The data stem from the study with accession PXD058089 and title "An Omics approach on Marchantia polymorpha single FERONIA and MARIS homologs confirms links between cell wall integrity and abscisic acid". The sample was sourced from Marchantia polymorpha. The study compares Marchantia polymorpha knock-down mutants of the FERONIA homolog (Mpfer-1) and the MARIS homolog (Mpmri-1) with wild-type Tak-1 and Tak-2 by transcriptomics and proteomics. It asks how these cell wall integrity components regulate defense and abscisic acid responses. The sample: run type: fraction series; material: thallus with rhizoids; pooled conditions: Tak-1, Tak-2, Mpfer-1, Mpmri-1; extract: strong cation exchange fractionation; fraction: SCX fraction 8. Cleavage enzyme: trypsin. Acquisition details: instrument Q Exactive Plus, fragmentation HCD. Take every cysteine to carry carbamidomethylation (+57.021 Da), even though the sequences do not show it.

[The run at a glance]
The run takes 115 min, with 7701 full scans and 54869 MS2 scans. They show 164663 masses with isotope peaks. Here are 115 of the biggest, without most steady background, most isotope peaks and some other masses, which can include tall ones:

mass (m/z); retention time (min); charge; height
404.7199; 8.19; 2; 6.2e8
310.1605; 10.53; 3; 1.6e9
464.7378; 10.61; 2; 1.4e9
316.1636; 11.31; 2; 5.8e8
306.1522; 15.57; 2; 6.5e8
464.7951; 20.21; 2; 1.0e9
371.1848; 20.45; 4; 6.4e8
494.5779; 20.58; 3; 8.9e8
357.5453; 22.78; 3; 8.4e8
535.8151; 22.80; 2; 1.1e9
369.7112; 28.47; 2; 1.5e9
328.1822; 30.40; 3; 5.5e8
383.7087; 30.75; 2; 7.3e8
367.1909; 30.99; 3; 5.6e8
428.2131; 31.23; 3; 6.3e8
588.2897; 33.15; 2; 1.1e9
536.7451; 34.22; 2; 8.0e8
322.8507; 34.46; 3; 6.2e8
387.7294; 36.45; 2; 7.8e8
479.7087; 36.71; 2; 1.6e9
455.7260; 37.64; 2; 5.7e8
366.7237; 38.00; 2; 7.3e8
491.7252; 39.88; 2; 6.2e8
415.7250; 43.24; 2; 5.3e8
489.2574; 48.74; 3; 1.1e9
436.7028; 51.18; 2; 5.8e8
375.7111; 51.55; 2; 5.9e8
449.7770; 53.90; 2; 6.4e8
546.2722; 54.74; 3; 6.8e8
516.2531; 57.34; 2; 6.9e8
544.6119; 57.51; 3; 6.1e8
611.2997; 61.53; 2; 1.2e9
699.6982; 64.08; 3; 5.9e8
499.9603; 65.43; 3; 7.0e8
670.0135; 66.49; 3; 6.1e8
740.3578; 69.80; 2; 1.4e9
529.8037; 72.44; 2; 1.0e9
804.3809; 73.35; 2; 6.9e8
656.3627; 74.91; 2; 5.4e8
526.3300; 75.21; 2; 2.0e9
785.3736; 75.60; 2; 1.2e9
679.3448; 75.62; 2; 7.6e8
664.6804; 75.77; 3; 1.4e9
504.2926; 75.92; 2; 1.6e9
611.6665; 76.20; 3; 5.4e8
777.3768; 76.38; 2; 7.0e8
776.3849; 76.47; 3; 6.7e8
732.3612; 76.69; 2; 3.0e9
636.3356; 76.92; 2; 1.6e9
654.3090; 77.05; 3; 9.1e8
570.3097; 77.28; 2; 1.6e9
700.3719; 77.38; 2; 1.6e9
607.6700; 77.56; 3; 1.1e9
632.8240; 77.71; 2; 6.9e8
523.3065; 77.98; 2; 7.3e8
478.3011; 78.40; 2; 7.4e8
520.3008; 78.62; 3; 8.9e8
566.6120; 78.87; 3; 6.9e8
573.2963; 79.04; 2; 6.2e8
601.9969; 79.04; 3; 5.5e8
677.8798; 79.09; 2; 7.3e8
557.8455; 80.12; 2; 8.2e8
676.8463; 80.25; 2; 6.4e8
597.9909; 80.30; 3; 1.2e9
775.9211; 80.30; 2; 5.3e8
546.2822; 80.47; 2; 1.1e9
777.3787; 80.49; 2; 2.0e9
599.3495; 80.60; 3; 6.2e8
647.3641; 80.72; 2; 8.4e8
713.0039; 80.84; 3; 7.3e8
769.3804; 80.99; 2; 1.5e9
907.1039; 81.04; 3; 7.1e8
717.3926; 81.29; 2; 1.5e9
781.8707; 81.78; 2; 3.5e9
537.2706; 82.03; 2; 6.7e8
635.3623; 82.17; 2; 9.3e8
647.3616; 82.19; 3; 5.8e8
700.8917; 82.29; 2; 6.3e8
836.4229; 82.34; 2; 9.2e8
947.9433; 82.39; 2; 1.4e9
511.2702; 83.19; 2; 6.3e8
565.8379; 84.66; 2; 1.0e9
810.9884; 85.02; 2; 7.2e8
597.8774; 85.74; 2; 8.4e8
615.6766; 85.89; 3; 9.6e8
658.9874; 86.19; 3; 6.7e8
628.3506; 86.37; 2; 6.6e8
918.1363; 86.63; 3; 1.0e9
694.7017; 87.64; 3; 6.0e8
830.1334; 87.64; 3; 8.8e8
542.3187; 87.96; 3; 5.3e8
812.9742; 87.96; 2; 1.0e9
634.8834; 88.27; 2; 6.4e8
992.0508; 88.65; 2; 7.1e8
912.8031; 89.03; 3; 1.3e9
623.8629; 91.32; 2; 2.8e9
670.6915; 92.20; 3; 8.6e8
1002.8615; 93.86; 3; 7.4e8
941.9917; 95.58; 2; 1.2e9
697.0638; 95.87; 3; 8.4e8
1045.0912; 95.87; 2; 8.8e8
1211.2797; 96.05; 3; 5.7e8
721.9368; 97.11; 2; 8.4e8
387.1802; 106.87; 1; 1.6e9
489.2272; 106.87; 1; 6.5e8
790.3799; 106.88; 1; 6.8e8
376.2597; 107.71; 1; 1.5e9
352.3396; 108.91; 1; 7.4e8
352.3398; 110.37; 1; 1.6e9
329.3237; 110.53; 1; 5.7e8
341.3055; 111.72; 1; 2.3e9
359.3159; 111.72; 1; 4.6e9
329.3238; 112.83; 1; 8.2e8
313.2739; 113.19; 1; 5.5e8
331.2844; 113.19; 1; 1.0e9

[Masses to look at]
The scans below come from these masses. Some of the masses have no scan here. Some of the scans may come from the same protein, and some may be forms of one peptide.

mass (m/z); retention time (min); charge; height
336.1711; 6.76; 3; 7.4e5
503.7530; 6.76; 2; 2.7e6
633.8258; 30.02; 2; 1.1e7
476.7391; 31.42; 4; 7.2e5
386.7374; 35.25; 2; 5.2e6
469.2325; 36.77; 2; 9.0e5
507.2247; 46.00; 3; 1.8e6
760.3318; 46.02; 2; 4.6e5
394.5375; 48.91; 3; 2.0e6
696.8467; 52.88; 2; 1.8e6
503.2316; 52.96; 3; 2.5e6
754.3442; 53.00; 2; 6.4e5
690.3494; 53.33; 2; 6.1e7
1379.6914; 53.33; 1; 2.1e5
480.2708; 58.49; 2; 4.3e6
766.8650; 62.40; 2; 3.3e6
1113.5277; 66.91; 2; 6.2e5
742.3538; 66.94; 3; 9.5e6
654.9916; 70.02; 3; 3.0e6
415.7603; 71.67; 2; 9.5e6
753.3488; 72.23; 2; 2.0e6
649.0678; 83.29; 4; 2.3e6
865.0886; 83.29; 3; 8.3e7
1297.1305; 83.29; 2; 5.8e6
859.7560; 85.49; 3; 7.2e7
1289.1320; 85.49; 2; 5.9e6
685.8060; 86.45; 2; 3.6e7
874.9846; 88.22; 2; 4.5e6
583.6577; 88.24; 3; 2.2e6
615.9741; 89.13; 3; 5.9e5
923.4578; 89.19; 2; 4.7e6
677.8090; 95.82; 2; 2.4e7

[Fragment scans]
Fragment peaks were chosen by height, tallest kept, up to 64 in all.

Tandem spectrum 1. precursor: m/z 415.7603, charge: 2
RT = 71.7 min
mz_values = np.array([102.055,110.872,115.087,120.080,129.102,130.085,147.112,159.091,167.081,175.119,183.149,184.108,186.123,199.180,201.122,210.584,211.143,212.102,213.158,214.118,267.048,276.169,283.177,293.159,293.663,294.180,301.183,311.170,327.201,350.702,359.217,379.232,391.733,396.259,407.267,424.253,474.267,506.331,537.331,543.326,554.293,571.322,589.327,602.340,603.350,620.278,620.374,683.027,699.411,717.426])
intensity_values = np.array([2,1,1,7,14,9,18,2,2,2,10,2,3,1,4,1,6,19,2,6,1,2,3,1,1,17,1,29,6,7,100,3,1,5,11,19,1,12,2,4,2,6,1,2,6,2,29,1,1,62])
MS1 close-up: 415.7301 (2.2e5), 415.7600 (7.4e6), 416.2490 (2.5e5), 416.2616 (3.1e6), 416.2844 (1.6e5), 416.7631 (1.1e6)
Assigned peaks: y1 +K 147.112, y2 +F 294.180, y3 +L 407.267, y4 +V 506.331, y5 +N 620.374, y6 +P 717.426, y6^2+ 359.217, b2 +LP 211.143, b4 +NV 424.253, y1-18 129.102, y1-17 130.085, y2-18 276.169, y5-17 603.350, y6-17^2+ 350.702, a2 183.149, a4 396.259, internal PN-28 184.108, internal NV-28 186.123, internal PN 212.102, internal VL 213.158, internal NV 214.118, internal PNV 311.170, internal NVL 327.201, internal NVLF 474.267, internal PNVLF 571.322, imm(F) 120.080
Best hit: LPNVLFK
Match probability: 0.99
From: Cupin type-1 domain-containing protein (AXG93_1953s1400, A0A176VQJ5)

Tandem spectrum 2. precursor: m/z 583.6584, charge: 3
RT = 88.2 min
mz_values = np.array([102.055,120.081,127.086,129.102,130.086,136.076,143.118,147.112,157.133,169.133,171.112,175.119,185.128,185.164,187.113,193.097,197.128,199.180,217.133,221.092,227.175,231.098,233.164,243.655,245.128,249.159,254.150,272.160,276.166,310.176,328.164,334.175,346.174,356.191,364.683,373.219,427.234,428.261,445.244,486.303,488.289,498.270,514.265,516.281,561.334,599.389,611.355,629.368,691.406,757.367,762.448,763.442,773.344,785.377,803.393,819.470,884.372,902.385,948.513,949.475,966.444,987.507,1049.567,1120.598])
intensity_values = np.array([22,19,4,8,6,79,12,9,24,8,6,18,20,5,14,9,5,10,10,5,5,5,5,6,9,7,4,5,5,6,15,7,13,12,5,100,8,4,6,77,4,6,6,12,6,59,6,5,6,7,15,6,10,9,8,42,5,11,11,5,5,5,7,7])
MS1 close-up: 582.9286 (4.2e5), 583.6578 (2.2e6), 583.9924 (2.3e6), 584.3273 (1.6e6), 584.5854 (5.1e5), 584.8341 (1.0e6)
Assigned peaks: y1 +R 175.119, y2 +T 276.166, y3 +P 373.219, y3^2+ 187.113, y4 +L 486.303, y4^2+ 243.655, y5 +L 599.389, y6 +Y 762.448, y7 +G 819.470, y8 +E 948.513, y9 +T 1049.567, y10 +A 1120.598, b2 +IA 185.128, b6 629.368, b10 987.507, y3-17 356.191, y9-18^2+ 516.281, b6-18 611.355, a2 157.133, internal VA-28 143.118, internal VA 171.112, internal GY-28 193.097, internal LL-28 199.180, internal PF-28 217.133, internal GY 221.092, internal LL 227.175, internal TE 231.098, internal PF 245.128, internal TVA-18 254.150, internal TVA 272.160, internal PFT-18 328.164, internal GYL 334.175, internal PFT 346.174, internal PFTV 445.244, imm(E) 102.055, imm(F) 120.081, imm(Y) 136.076
Best hit: IAPFTVATEGYLLPTR
Match probability: 0.99
From: Phosphatidic acid phosphatase type 2/haloperoxidase domain-containing protein (AXG93_909s1160, A0A176VHM0)

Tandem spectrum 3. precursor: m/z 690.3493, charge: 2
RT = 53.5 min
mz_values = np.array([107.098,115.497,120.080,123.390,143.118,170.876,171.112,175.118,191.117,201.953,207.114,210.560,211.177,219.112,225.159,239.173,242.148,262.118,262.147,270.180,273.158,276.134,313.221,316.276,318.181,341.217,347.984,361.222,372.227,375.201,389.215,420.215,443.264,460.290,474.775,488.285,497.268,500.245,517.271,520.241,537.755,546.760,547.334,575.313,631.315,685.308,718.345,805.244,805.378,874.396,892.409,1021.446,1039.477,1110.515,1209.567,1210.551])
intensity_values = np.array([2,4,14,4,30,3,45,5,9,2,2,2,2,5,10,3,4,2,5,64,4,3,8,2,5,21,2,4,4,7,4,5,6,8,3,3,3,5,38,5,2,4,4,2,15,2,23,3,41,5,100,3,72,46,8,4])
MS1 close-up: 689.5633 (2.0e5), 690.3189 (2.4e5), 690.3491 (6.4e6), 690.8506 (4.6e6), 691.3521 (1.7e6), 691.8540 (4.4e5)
Assigned peaks: y1 +R 175.118, y2 +S 262.147, y4 +GT 420.215, y5 +P 517.271, y6 +N 631.315, y7 +S 718.345, y8 +S 805.378, y9 +S 892.409, y10 +F 1039.477, y10^2+ 520.241, y11 +A 1110.515, b2 +GI 171.112, b3 +V 270.180, b4 +A 341.217, b5 +F 488.285, b6 +S 575.313, y5-17 500.245, y9-18 874.396, y11-18^2+ 546.760, a2 143.118, a4 313.221, a5 460.290, internal AF-28 191.117, internal AF 219.112, internal VAF 318.181, imm(F) 120.080
Best hit: GIVAFSSSNPGTSR
Match probability: 0.99
From: Cupin type-1 domain-containing protein (AXG93_1953s1400, A0A176VQJ5)

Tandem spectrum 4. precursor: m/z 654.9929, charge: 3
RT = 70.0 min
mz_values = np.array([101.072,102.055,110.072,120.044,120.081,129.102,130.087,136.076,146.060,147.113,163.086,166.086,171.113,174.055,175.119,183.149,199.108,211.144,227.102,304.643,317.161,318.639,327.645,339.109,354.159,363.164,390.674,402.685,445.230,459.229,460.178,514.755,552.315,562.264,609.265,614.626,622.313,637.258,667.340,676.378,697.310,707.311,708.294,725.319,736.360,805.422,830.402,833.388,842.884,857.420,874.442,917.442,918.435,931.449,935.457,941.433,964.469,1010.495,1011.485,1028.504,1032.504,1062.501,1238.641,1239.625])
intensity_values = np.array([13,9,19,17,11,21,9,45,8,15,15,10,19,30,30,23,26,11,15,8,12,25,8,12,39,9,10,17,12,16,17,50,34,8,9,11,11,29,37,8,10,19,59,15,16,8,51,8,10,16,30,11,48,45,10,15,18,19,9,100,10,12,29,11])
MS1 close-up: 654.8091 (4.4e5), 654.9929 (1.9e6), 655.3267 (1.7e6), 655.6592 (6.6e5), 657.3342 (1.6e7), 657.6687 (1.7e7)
Assigned peaks: y1 +R 175.119, y4 +TYL 552.315, y5 +D 667.340, y6 +Y 830.402, y7 +T 931.449, y8 +P 1028.504, y8^2+ 514.755, y10 +PL 1238.641, b6^2+ 327.645, b7 +A 725.319, b7^2+ 363.164, b9 +PL 935.457, b10 +P 1032.504, y8-18 1010.495, y8-17 1011.485, b6-17 637.258, b6-18^2+ 318.639, b7-18 707.311, b7-17 708.294, b7-18^2+ 354.159, b8-18^2+ 402.685, b9-18 917.442, b9-17 918.435, b9-18^2+ 459.229, a1 101.072, internal PT-28 171.113, internal PL-28 183.149, internal PT 199.108, internal PL 211.144, imm(E) 102.055, imm(H) 110.072, imm(Y) 136.076
Best hit: QGETTHAPLPTYDTYLR
Match probability: 0.99
From: Phosphatidic acid phosphatase type 2/haloperoxidase domain-containing protein (AXG93_909s1160, A0A176VHM0)

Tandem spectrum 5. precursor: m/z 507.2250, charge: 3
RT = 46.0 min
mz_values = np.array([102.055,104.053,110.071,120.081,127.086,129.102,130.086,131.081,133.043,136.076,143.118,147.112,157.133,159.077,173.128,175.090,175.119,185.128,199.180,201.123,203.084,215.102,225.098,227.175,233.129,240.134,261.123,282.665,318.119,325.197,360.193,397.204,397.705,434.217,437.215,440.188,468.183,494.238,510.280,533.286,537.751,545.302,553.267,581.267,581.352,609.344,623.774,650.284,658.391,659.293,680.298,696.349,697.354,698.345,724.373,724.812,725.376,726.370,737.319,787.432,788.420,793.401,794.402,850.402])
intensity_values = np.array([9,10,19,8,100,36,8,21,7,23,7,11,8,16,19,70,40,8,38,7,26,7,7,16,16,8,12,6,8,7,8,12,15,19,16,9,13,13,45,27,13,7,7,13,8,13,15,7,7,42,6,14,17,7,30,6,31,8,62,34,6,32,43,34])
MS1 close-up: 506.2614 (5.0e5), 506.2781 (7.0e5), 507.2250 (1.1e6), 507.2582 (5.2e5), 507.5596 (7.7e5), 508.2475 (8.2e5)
Assigned peaks: y1 +R 175.119, y3 +FD 437.215, y6 +GAD 680.298, y7 +G 737.319, y8 +L 850.402, y9^2+ +H 494.238, y10^2+ +S 537.751, y12^2+ +GD 623.774, y13^2+ +A 659.293, y14^2+ +M 724.812, b2 +AM 203.084, y13-18^2+ 650.284, b10-18^2+ 440.188, a2 175.090, imm(M) 104.053, imm(H) 110.071, imm(F) 120.081
Best hit: AMAGDSHLGGADFDR
Match probability: 0.99
From: Uncharacterized protein (AXG93_868s1390, A0A176VLX2)
Further peaks fit a co-eluting peptide: RPAANVDPYVVCR [z=3] - b3 325.197, y3 434.217, b5 510.280, y4 533.286, b6 609.344, y5 696.349, b7 724.373, y6 793.401

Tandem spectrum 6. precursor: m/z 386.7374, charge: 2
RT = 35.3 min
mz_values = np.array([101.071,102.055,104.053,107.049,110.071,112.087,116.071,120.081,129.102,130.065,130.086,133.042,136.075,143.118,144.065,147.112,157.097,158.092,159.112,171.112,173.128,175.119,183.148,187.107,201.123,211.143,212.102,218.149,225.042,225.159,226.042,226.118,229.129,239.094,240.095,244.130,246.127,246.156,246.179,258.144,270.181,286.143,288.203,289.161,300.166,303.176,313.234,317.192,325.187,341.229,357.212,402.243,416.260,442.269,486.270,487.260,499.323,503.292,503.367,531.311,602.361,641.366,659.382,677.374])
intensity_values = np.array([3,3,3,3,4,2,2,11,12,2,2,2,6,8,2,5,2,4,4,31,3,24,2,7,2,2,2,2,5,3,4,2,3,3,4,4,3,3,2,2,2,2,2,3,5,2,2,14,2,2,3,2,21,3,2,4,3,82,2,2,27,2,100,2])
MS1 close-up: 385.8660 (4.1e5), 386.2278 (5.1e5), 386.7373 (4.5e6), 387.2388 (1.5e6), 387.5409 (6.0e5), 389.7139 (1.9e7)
Assigned peaks: y1 +R 175.119, y2 +A 246.156, y3 +A 317.192, y4 +V 416.260, y5 +S 503.292, y6 +V 602.361, y7 +G 659.382, b2 +IG 171.112, b3 +V 270.181, b4 +S 357.212, y1-17 158.092, y2-17 229.129, y3-17 300.166, y5-17 486.270, y7-18 641.366, a2 143.118, internal GV-28 129.102, internal GV 157.097, internal VS-28 159.112, internal VS 187.107, internal GVS-18 226.118, internal GVS 244.130, internal SVA 258.144, imm(R-17) 112.087
Best hit: IGVSVAAR
Match probability: 0.99
From: Phosphatidic acid phosphatase type 2/haloperoxidase domain-containing protein (AXG93_909s1160, A0A176VHM0)

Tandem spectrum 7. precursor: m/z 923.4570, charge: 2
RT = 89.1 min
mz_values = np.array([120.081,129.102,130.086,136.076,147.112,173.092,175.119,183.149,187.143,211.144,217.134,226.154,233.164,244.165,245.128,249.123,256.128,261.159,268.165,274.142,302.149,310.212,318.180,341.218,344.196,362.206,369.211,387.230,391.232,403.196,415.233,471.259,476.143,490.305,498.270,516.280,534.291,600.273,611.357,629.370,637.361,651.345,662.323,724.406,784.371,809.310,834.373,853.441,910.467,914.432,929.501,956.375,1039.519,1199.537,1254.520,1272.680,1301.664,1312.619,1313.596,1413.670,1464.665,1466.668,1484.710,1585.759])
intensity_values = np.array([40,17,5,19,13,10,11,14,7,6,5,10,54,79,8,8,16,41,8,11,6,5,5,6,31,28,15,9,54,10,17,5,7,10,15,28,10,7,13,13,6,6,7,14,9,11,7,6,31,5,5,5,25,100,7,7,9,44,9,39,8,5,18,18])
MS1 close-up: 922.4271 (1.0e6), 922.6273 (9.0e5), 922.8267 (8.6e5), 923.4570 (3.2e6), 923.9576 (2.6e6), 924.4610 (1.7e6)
Assigned peaks: y1 +K 147.112, y2 +P 244.165, y3 +F 391.232, y4 +V 490.305, y5 +F 637.361, y6 +S 724.406, y7 +E 853.441, y8 +G 910.467, y9 +E 1039.519, y10 +C 1199.537, y10^2+ 600.273, y11 +I 1312.619, y12 +T 1413.670, y13 +A 1484.710, y14 +T 1585.759, b2 +LF 261.159, b3 +T 362.206, b5 +AT 534.291, y1-18 129.102, y1-17 130.086, y2-18 226.154, y14-18^2+ 784.371, b3-18 344.196, b4-18 415.233, b5-18 516.280, b6-18 629.370, a2 233.164, internal TA 173.092, internal FP-28 217.134, internal FP 245.128, internal FT 249.123, internal TAT-18 256.128, internal TAT 274.142, internal CEGE 476.143, imm(F) 120.081
Best hit: LFTATICEGESFVFPK
Match probability: 0.99
From: Cupin type-1 domain-containing protein (AXG93_1953s1400, A0A176VQJ5)

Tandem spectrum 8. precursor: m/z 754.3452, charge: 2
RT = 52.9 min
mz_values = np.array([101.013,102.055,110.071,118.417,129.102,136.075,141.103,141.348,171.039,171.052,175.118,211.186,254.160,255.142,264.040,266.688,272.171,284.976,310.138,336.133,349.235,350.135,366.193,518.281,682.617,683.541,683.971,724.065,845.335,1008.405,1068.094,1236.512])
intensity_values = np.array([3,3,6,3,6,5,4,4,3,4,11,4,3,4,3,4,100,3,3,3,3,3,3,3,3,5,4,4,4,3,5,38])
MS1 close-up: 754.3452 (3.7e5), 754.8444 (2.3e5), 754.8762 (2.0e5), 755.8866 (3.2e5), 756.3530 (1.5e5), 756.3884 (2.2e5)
Assigned peaks: y1 +R 175.118, y2 +P 272.171, b3 +YGE 350.135, b8 845.335, b9 +Y 1008.405, b11 +LD 1236.512, y2-18 254.160, y2-17 255.142, imm(E) 102.055, imm(H) 110.071, imm(Y) 136.075
Best hit: YGEVDGSHYLDPR
Match probability: 0.90
From: F-actin-capping protein subunit alpha (AXG93_4689s1380, A0A176WLY1)

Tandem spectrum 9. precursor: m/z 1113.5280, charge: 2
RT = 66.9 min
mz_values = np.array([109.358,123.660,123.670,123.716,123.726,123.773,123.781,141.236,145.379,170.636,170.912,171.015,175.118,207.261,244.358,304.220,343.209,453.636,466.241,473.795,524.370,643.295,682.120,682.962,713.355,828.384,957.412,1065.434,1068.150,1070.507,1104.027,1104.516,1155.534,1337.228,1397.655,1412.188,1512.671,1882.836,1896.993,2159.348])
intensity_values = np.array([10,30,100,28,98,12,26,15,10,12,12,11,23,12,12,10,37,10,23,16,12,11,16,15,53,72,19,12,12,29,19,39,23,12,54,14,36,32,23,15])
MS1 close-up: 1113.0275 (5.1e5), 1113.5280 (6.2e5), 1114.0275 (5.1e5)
Assigned peaks: y1 +R 175.118, y3 +QY 466.241, y9 1155.534, y11 +EL 1397.655, y12 +D 1512.671, y16 1882.836, b3 +SVR 343.209, b7 713.355, b8 +D 828.384, b9 +E 957.412, b10 +L 1070.507, p-18^2+ 1104.027, p-17^2+ 1104.516
Best hit: SVRPASDDELPSNYVEQYR via the M+1 peak
Match probability: 0.90
From: F-actin-capping protein subunit alpha (AXG93_4689s1380, A0A176WLY1)

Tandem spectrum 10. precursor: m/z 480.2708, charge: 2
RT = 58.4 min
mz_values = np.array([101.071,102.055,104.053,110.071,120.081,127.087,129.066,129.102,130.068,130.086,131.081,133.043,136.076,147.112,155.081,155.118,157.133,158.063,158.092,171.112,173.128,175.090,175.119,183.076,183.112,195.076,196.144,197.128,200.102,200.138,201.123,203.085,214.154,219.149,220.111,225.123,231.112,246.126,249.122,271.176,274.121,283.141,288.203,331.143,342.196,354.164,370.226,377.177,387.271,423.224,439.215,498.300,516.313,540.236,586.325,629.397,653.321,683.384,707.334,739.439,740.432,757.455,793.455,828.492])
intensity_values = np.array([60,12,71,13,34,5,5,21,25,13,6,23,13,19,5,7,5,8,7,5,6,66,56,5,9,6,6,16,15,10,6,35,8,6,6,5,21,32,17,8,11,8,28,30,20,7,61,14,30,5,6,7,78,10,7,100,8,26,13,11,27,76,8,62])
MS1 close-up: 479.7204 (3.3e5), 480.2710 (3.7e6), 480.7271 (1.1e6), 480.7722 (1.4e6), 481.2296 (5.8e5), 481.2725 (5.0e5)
Assigned peaks: y1 +K 147.112, y4 +QQL 516.313, y5 +L 629.397, b2 +LG 171.112, b3 +C 331.143, y1-18 129.102, y1-17 130.086, y4-18 498.300, imm(Q) 101.071, imm(C(cam)) 133.043
Best hit: LGCLQQLK
Match probability: 0.40
From: Non-specific serine/threonine protein kinase (MARPO_0636s0001, A0A2R6VYJ9), if the peptide is right

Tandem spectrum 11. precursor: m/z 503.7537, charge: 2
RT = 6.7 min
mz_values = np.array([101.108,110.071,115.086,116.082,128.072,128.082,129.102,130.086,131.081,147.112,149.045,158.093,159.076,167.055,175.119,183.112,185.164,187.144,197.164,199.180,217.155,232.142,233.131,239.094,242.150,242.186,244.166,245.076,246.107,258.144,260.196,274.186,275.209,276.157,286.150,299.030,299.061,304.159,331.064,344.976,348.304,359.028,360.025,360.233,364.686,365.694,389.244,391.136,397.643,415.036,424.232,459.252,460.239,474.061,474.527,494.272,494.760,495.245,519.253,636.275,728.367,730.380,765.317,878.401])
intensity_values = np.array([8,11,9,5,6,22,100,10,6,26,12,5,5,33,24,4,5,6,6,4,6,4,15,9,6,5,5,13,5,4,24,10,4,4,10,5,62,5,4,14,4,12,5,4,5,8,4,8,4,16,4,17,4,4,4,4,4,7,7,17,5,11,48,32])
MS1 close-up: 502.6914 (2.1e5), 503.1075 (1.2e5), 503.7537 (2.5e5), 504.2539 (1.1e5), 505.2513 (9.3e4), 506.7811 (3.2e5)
Assigned peaks: y1 +R 175.119, y2 +E 304.159, y5 +TAC 636.275, y6 +E 765.317, y7 +L 878.401, b2 +KL 242.186, y1-17 158.093, y2-18 286.150, a1 101.108
Best hit: KLETACER
Match probability: 0.99
From: Uncharacterized protein (AXG93_868s1390, A0A176VLX2)

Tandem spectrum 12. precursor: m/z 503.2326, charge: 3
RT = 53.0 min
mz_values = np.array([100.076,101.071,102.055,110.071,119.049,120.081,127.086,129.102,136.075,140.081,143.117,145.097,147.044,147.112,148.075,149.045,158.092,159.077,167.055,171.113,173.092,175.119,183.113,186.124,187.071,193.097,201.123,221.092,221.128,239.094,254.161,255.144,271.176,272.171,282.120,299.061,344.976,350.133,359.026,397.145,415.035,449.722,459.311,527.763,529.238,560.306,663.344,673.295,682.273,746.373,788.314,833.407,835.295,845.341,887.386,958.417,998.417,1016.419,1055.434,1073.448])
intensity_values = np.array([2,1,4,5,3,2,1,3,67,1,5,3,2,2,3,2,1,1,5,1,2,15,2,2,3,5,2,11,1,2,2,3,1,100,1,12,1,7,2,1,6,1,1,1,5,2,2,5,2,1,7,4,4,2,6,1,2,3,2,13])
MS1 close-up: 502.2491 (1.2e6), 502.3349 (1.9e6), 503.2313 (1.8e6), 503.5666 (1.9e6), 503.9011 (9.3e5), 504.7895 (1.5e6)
Same neutral mass as scan 8, in a different charge state and at about the same time. The peaks in common include that scan's b3, b8, y1 and y2.
Assigned peaks: y1 +R 175.119, y2 +P 272.171, y5 +YLD 663.344, b2 +YG 221.092, b3 +E 350.133, b8 845.341, y1-17 158.092, y2-18 254.161, y2-17 255.144, a2 193.097, internal GE-28 159.077, internal GE 187.071, internal GSH 282.120, internal DGSH 397.145, internal HYLD 529.238, imm(E) 102.055, imm(H) 110.071, imm(Y) 136.075
Best hit: YGEVDGSHYLDPR
Match probability: 0.90
From: F-actin-capping protein subunit alpha (AXG93_4689s1380, A0A176WLY1)

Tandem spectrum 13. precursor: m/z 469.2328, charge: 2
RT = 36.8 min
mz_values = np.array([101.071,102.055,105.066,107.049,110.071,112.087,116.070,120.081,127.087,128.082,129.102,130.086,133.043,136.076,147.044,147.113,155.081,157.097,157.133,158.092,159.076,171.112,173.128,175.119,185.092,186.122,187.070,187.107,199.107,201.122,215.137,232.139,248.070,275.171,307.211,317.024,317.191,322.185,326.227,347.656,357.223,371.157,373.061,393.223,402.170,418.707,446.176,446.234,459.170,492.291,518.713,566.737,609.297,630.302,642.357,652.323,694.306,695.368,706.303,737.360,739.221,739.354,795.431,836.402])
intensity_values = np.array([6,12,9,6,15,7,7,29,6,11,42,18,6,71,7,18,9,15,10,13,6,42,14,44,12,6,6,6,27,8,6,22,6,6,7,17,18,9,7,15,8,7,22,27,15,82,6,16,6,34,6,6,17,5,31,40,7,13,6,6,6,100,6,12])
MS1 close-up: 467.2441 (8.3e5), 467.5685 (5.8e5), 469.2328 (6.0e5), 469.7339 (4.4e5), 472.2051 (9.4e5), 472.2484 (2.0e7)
Assigned peaks: y1 +R 175.119, y2 +F 322.185, y3 +A 393.223, y4 +V 492.291, y5 +C 652.323, y6 +S 739.354, y7 +P 836.402, y7^2+ 418.707, b2 +TP 199.107, y1-17 158.092, a2 171.112, internal PS-28 157.097, internal PS 185.092, internal SC 248.070, imm(R-17) 112.087, imm(F) 120.081, imm(C(cam)) 133.043
Best hit: TPSCVAFR
Match probability: 0.99
From: Uncharacterized protein (AXG93_868s1390, A0A176VLX2)

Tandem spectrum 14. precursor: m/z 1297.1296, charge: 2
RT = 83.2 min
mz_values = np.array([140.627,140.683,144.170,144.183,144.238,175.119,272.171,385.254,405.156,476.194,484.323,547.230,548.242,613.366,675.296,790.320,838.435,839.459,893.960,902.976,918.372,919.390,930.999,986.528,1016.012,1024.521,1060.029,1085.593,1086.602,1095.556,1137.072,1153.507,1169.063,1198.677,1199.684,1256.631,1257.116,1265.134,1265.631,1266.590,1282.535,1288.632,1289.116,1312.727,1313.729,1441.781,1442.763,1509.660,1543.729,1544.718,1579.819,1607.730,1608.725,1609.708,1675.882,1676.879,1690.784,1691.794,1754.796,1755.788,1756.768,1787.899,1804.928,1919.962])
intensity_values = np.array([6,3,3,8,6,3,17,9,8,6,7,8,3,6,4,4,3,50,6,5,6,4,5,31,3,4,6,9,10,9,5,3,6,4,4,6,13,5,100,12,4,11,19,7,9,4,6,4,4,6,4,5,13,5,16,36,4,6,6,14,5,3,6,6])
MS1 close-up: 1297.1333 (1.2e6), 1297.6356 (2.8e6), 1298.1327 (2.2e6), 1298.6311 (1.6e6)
Assigned peaks: y1 +R 175.119, y2 +P 272.171, y3 +L 385.254, y4 +V 484.323, y5 +E 613.366, y7 +PE 839.459, y8 +F 986.528, y9 +V 1085.593, y10 +L 1198.677, y11 +N 1312.727, y12 +E 1441.781, y14 +PH 1675.882, y14^2+ 838.435, b3 +AWM(+15.99) 405.156, b4 +A 476.194, b5 +A 547.230, b6 +Q 675.296, b7 +D 790.320, b8 +Q 918.372, b14 1607.730, b15 +F 1754.796, y15-17^2+ 893.960, b14-64 1543.729, b15-64 1690.784, p-64^2+ 1265.134, p-17^2+ 1288.632, y9 isotope 1086.602, y10 isotope 1199.684, y11 isotope 1313.729, b15-64 isotope 1691.794
Best hit: AWM(+15.99)AAQDQPHENLVFPEEVLPR
Match probability: 0.99
From: Photosystem II D2 protein (psbD, P06404)

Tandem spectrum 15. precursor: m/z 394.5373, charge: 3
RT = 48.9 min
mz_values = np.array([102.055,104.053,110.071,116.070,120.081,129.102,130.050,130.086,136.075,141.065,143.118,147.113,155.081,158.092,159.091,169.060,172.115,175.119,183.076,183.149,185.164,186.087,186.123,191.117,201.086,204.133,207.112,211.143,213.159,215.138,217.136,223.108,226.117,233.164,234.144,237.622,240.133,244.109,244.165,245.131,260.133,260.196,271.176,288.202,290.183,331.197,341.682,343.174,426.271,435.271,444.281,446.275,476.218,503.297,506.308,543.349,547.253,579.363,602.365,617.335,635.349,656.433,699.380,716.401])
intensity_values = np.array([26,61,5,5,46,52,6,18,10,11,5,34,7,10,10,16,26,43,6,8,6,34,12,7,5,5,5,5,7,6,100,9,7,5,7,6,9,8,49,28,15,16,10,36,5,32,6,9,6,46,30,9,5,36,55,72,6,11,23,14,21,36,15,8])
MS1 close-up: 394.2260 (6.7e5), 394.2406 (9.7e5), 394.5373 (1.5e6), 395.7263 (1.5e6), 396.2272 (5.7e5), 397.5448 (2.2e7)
Assigned peaks: y1 +R 175.119, y2 +L 288.202, y3 +F 435.271, y4 +A 506.308, y5 +E 635.349, b4 476.218, b5 +A 547.253, y1-17 158.092, y2-17 271.176, y5-18 617.335, imm(E) 102.055, imm(M) 104.053, imm(F) 120.081
Best hit: MKDTAEAFLR
Match probability: 0.99
From: Uncharacterized protein (AXG93_868s1390, A0A176VLX2)

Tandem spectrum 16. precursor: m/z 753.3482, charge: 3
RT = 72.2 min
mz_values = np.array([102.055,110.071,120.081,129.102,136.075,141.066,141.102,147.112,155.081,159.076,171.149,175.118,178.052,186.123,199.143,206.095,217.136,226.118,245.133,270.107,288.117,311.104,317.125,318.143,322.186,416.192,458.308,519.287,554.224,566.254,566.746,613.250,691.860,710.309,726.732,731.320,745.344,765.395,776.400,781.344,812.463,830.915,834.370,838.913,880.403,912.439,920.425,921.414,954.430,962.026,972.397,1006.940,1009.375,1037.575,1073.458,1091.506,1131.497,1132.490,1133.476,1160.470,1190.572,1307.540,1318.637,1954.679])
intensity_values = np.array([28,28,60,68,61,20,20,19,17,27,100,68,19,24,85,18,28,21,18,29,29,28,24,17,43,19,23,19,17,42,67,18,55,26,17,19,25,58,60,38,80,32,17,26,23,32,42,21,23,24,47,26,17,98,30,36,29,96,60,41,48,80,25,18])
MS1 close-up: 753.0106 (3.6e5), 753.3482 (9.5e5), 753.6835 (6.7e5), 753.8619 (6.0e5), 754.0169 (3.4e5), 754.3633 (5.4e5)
Assigned peaks: y1 +R 175.118, y4 +ALV 458.308, y8 812.463, y10 +PQ 1037.575, y10^2+ 519.287, y13^2+ +CGK 691.860, y14^2+ +F 765.395, y15^2+ +M 830.915, y16^2+ +Y 912.439, b2 +AS 159.076, b3 +E 288.117, b2-18 141.066, b3-18 270.107, imm(E) 102.055, imm(F) 120.081, imm(Y) 136.075
Best hit: ASEM(+15.99)YMFCGKPQPAADALVR
Match probability: 0.80
Also possible: ASEMYM(+15.99)FCGKPQPAADALVR (0.20)
From: Gamma-soluble NSF attachment protein (AXG93_3310s1130, A0A176W0X5)

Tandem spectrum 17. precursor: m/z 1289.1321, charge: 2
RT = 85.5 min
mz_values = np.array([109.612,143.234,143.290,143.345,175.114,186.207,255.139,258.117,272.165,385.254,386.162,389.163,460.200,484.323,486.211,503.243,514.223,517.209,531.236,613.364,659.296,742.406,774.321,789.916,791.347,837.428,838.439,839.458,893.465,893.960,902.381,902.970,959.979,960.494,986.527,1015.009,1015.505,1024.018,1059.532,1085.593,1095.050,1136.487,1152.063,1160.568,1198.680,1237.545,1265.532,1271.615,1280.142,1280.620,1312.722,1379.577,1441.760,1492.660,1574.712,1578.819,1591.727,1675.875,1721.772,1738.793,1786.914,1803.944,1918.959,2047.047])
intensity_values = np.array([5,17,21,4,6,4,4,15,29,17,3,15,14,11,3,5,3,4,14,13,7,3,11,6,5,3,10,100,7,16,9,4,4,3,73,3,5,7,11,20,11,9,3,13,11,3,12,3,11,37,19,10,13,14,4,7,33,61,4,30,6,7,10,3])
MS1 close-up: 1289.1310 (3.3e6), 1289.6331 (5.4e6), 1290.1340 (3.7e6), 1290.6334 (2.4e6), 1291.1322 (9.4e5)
Compared with scan 14, this peptide measures about 15.99 Da lighter. The peaks in common include scan 14's y7, y8, y9, y10, y11, y12, y14 and y14^2+. Moved by the same mass: scan 14's b3 to 389.163, b4 to 460.200, b5 to 531.236, b6 to 659.296, b7 to 774.321.
Assigned peaks: y3 +LPR 385.254, y4 +V 484.323, y5 +E 613.364, y6 +E 742.406, y7 +P 839.458, y8 +F 986.527, y9 +V 1085.593, y10 +L 1198.680, y11 +N 1312.722, y12 +E 1441.760, y13 +H 1578.819, y13^2+ 789.916, y14 +P 1675.875, y14^2+ 838.439, y15 +Q 1803.944, y16 +D 1918.959, y16^2+ 959.979, y17^2+ +Q 1024.018, y18^2+ +A 1059.532, y19^2+ +A 1095.050, y20^2+ +M 1160.568, b3 +AWM 389.163, b4 +A 460.200, b5 +A 531.236, b6 +Q 659.296, b7 +D 774.321, b8 +Q 902.381, b10 +PH 1136.487, b11 +E 1265.532, b12 +N 1379.577, b13 +L 1492.660, b14 +V 1591.727, b15 +F 1738.793, y15-17 1786.914, y15-18^2+ 893.465, y15-17^2+ 893.960, y17-18^2+ 1015.009, y17-17^2+ 1015.505, y20-17^2+ 1152.063, b14-17 1574.712, b15-17 1721.772, a5 503.243, a11 1237.545, p-17^2+ 1280.620
Best hit: AWMAAQDQPHENLVFPEEVLPR
Match probability: 0.99
From: Photosystem II D2 protein (psbD, P06404)

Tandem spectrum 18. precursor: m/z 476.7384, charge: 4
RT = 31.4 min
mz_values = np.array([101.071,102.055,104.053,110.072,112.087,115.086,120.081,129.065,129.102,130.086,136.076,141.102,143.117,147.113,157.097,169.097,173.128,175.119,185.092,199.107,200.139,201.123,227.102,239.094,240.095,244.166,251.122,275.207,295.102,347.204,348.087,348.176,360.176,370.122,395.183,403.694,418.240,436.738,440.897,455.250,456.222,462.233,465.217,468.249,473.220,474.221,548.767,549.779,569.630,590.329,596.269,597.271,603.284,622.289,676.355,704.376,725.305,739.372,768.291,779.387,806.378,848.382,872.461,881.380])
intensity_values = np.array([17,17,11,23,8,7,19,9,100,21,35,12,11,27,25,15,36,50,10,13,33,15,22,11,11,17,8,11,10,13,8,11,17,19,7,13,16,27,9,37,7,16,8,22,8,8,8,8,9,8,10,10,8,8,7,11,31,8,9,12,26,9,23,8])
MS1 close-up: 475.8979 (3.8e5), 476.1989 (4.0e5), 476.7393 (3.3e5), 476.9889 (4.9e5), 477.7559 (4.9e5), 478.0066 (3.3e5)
Assigned peaks: y1 +K 147.113, y2 +P 244.166, y5 +SMK 590.329, y6 +N 704.376, y8 +PA 872.461, y8^2+ 436.738, y10^2+ +PE 549.779, b2 +SP 185.092, b8 806.378, b8^2+ 403.694, y1-18 129.102, y1-17 130.086, b8-17^2+ 395.183, a2 157.097, internal PEPANS 596.269, imm(Q) 101.071, imm(E) 102.055, imm(M) 104.053, imm(H) 110.072
Best hit: SPLAHGDQPEPANSMKPK
Match probability: 0.90
From: Uncharacterized protein (AXG93_868s1390, A0A176VLX2)

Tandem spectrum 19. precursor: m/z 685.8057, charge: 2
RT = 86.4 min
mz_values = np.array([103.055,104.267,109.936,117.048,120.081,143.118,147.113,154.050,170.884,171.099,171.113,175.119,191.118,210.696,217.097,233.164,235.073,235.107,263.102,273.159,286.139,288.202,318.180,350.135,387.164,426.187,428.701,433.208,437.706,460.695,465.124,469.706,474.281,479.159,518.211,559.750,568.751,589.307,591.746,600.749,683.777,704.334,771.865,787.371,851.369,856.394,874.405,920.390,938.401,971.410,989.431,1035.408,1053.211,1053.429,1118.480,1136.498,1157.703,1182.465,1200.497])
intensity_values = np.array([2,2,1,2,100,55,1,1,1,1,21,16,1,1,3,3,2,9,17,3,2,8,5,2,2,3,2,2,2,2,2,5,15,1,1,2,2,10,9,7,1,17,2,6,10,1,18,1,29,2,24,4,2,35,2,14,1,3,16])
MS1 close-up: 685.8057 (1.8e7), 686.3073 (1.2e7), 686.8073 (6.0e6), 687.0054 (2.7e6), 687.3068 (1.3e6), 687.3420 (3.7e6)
Assigned peaks: y1 +R 175.119, y2 +L 288.202, y3 +W 474.281, y4 +D 589.307, y5 +D 704.334, y6 +M(+15.99) 851.369, y6^2+ 426.187, y7 +S 938.401, y7^2+ 469.706, y8 +D 1053.429, y9 +F 1200.497, y9^2+ 600.749, b2 +GL 171.113, b3 +F 318.180, b4 +D 433.208, y6-64 787.371, y7-64 874.405, y7-18 920.390, y7-64^2+ 437.706, y7-18^2+ 460.695, y8-64 989.431, y8-18^2+ 518.211, y9-64 1136.498, y9-64^2+ 568.751, y9-18^2+ 591.746, a2 143.118, internal SM(+15.99) 235.073, internal FD-28 235.107, internal FD 263.102, internal FDS 350.135, internal DSM(+15.99)D 465.124, imm(F) 120.081
Best hit: GLFDSM(+15.99)DDWLR
Match probability: 0.99
From: Photosystem II D2 protein (psbD, P06404)

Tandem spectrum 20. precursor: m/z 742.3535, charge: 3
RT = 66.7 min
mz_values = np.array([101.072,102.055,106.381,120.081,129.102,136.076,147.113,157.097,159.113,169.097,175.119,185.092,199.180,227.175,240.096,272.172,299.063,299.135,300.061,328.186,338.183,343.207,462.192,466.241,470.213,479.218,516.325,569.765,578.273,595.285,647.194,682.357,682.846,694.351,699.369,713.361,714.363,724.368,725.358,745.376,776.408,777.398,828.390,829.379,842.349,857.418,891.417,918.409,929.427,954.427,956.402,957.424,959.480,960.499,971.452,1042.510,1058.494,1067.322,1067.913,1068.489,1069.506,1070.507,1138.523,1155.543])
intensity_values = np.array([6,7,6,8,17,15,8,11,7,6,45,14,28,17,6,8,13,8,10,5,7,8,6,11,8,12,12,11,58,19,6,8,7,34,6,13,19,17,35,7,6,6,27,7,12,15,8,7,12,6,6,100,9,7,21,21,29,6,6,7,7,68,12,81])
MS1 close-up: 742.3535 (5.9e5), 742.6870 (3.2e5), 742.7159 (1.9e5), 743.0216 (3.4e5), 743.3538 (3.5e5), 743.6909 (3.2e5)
Assigned peaks: y1 +R 175.119, y2 +Y 338.183, y3 +Q 466.241, y4 +E 595.285, y5 +V 694.351, y6 +Y 857.418, y7 +N 971.452, y8 +S 1058.494, y9 +P 1155.543, y9^2+ 578.273, y18^2+ 1069.506, b3 +SVR 343.207, b7 713.361, b8 +D 828.390, b9 +E 957.424, b9^2+ 479.218, b10 +L 1070.507, y7-17 954.427, y9-17 1138.523, y9-17^2+ 569.765, b2-18 169.097, b9-18^2+ 470.213, a2 159.113, a9 929.427, a10 1042.510, internal PS-28 157.097, internal PS 185.092, internal PSN 299.135, imm(Q) 101.072, imm(E) 102.055, imm(Y) 136.076
Best hit: SVRPASDDELPSNYVEQYR
Match probability: 0.99
From: F-actin-capping protein subunit alpha (AXG93_4689s1380, A0A176WLY1)

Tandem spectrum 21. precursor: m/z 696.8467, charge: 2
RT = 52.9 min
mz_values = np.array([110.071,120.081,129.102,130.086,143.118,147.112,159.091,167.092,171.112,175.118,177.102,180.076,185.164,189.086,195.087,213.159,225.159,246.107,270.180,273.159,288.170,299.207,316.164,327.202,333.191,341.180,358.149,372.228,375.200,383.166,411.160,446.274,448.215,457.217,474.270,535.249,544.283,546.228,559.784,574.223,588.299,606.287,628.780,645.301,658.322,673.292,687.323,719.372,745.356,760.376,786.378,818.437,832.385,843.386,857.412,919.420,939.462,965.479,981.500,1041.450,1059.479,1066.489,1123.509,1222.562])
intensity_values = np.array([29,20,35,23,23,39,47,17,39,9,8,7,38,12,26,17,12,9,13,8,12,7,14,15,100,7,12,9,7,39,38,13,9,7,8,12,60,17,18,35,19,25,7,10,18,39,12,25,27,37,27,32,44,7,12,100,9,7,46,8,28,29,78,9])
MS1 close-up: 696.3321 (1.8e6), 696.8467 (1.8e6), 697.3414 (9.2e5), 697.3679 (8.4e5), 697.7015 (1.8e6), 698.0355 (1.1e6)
Assigned peaks: y1 +R 175.118, y5 544.283, y6 +N 658.322, y7 +S 745.356, y8 +S 832.385, y9 +S 919.420, y10 +F 1066.489, y11 +G 1123.509, b2 +GL 171.112, b3 +V 270.180, b4 +G 327.202, b5 +F 474.270, a2 143.118, a4 299.207, a5 446.274, imm(F) 120.081
Best hit: GLVGFSSSNPGTNR
Match probability: 0.99
From: a variant or close relative of Cupin type-1 domain-containing protein (AXG93_1953s1400, A0A176VQJ5)
Further peaks fit a co-eluting peptide: SEGHYVIASDWK [z=2] - y1 147.112, y2 333.191, b4 411.160, y3 448.215, y4 535.249, b5 574.223, y5 606.287, b6 673.292, y6 719.372, b7 786.378, y7 818.437, b8 857.412, y8 981.500

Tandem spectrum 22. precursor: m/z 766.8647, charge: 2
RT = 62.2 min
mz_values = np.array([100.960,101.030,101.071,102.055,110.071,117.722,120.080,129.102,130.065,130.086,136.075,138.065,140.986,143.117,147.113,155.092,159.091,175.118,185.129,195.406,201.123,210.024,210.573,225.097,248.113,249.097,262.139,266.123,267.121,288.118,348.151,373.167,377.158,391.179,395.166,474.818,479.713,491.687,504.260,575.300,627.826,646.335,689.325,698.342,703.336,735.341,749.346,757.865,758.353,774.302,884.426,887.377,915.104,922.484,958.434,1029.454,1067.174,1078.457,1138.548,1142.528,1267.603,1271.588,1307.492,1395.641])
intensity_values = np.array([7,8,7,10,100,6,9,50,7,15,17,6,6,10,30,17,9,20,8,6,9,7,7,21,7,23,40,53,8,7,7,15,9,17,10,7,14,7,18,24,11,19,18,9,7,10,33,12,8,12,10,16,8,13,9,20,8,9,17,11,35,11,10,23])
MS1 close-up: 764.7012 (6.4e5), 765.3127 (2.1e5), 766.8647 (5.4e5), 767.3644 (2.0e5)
Assigned peaks: y1 +K 147.113, y2 +D 262.139, y3 +E 391.179, y4 +L 504.260, y5 +A 575.300, y6 +A 646.335, y8 +YL 922.484, y10 +SE 1138.548, y11 +E 1267.603, y12 +Q 1395.641, y12^2+ 698.342, b2 +HQ 266.123, b3 +E 395.166, b6 +SEY 774.302, b7 +L 887.377, b8 +A 958.434, b8^2+ 479.713, b9 +A 1029.454, b10 +L 1142.528, b11 +E 1271.588, y1-18 129.102, y1-17 130.086, y3-18 373.167, y12-18^2+ 689.325, b2-18 248.113, b2-17 249.097, b3-18 377.158, p-18^2+ 757.865, p-17^2+ 758.353, internal LA 185.129, imm(Q) 101.071, imm(E) 102.055, imm(H) 110.071, imm(Y) 136.075
Best hit: HQESEYLAALEDK
Match probability: 0.99
From: F-actin-capping protein subunit alpha (AXG93_4689s1380, A0A176WLY1)

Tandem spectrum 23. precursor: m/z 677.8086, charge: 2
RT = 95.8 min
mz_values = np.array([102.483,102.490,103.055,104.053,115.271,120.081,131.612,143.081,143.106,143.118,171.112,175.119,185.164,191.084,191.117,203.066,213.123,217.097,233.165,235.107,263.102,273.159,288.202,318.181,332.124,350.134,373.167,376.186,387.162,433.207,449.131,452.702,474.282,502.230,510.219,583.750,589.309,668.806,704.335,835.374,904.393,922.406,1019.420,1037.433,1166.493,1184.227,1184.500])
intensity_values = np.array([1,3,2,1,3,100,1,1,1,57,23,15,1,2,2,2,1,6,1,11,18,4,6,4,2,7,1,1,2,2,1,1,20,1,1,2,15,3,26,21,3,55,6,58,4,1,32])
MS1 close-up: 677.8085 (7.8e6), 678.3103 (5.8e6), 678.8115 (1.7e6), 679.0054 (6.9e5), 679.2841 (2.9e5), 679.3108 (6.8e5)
Against scan 19, the neutral mass is about 15.99 Da lighter. Shared peaks include scan 19's b2, b3, b4, y1, y2, y3, y4 and y5. Shifted by that mass: that scan's y6 to 835.374, y7 to 922.406, y8 to 1037.433, y9 to 1184.500.
Assigned peaks: y1 +R 175.119, y2 +L 288.202, y3 +W 474.282, y4 +D 589.309, y5 +D 704.335, y6 +M 835.374, y7 +S 922.406, y8 +D 1037.433, y9 +F 1184.500, b2 +GL 171.112, b3 +F 318.181, b4 +D 433.207, y7-18 904.393, y7-18^2+ 452.702, y8-18 1019.420, y8-18^2+ 510.219, y9-18 1166.493, y9-18^2+ 583.750, b5-18 502.230, a2 143.118, p-18^2+ 668.806, internal DS 203.066, internal FD-28 235.107, internal FD 263.102, internal FDS-18 332.124, internal FDS 350.134, internal LFD 376.186, internal DSMD 449.131, imm(M) 104.053, imm(F) 120.081
Best hit: GLFDSMDDWLR
Match probability: 0.99
From: Photosystem II D2 protein (psbD, P06404)

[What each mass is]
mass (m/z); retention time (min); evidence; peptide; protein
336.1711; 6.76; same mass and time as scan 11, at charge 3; KLETACER; Uncharacterized protein (A0A176VLX2)
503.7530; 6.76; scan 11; KLETACER; Uncharacterized protein (A0A176VLX2)
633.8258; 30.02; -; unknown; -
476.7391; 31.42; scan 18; SPLAHGDQPEPANSMKPK; Uncharacterized protein (A0A176VLX2)
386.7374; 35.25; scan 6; IGVSVAAR; Phosphatidic acid phosphatase type 2/haloperoxidase domain-containing protein (A0A176VHM0)
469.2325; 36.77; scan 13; TPSCVAFR; Uncharacterized protein (A0A176VLX2)
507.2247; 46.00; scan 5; AMAGDSHLGGADFDR; Uncharacterized protein (A0A176VLX2)
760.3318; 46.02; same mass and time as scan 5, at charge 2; AMAGDSHLGGADFDR; Uncharacterized protein (A0A176VLX2)
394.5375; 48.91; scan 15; MKDTAEAFLR; Uncharacterized protein (A0A176VLX2)
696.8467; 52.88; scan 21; GLVGFSSSNPGTNR; a variant or close relative of Cupin type-1 domain-containing protein (A0A176VQJ5)
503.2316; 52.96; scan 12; YGEVDGSHYLDPR; F-actin-capping protein subunit alpha (A0A176WLY1)
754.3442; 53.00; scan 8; YGEVDGSHYLDPR; F-actin-capping protein subunit alpha (A0A176WLY1)
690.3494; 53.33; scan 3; GIVAFSSSNPGTSR; Cupin type-1 domain-containing protein (A0A176VQJ5)
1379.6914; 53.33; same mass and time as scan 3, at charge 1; GIVAFSSSNPGTSR; Cupin type-1 domain-containing protein (A0A176VQJ5)
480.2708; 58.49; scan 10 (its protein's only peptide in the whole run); LGCLQQLK (only a guess); Non-specific serine/threonine protein kinase (A0A2R6VYJ9), if the peptide is right (rests on one peptide)
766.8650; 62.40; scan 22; HQESEYLAALEDK; F-actin-capping protein subunit alpha (A0A176WLY1)
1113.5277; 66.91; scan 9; SVRPASDDELPSNYVEQYR via the M+1 peak; F-actin-capping protein subunit alpha (A0A176WLY1)
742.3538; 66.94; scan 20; SVRPASDDELPSNYVEQYR; F-actin-capping protein subunit alpha (A0A176WLY1)
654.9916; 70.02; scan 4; QGETTHAPLPTYDTYLR; Phosphatidic acid phosphatase type 2/haloperoxidase domain-containing protein (A0A176VHM0)
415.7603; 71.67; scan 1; LPNVLFK; Cupin type-1 domain-containing protein (A0A176VQJ5)
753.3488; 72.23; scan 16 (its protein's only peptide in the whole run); ASEM(+15.99)YMFCGKPQPAADALVR (site uncertain); Gamma-soluble NSF attachment protein (A0A176W0X5) (rests on one peptide)
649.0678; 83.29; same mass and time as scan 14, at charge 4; AWM(+15.99)AAQDQPHENLVFPEEVLPR; psbD
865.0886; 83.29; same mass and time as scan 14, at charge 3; AWM(+15.99)AAQDQPHENLVFPEEVLPR; psbD
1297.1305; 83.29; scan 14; AWM(+15.99)AAQDQPHENLVFPEEVLPR; psbD
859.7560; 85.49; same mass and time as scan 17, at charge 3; AWMAAQDQPHENLVFPEEVLPR; psbD
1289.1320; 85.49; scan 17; AWMAAQDQPHENLVFPEEVLPR; psbD
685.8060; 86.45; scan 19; GLFDSM(+15.99)DDWLR; psbD
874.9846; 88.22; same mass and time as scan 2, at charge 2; IAPFTVATEGYLLPTR; Phosphatidic acid phosphatase type 2/haloperoxidase domain-containing protein (A0A176VHM0)
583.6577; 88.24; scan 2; IAPFTVATEGYLLPTR; Phosphatidic acid phosphatase type 2/haloperoxidase domain-containing protein (A0A176VHM0)
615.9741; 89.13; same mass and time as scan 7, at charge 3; LFTATICEGESFVFPK; Cupin type-1 domain-containing protein (A0A176VQJ5)
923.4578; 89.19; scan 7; LFTATICEGESFVFPK; Cupin type-1 domain-containing protein (A0A176VQJ5)
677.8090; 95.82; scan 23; GLFDSMDDWLR; psbD

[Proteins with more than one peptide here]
- Scans 1, 3, 7 and 21: 4 peptides of Cupin type-1 domain-containing protein (AXG93_1953s1400, A0A176VQJ5) or of its close relatives.
- Scans 2, 4 and 6: 3 peptides of Phosphatidic acid phosphatase type 2/haloperoxidase domain-containing protein (AXG93_909s1160, A0A176VHM0). These scans cover residues 132-139, 304-320 and 354-369 of its 421 residues.
- Scans 5, 11, 13, 15 and 18: 5 peptides of Uncharacterized protein (AXG93_868s1390, A0A176VLX2). These scans cover residues 40-57, 104-111, 194-203, 292-306 and 333-340 of its 626 residues.
- Scans 8, 9, 12, 20 and 22: 3 peptides of F-actin-capping protein subunit alpha (AXG93_4689s1380, A0A176WLY1). These scans cover residues 120-132, 148-166 and 287-299 of its 355 residues.
- Scans 14, 17, 19 and 23: 2 peptides of Photosystem II D2 protein (psbD, P06404). These scans cover residues 14-24 and 328-349 of its 353 residues.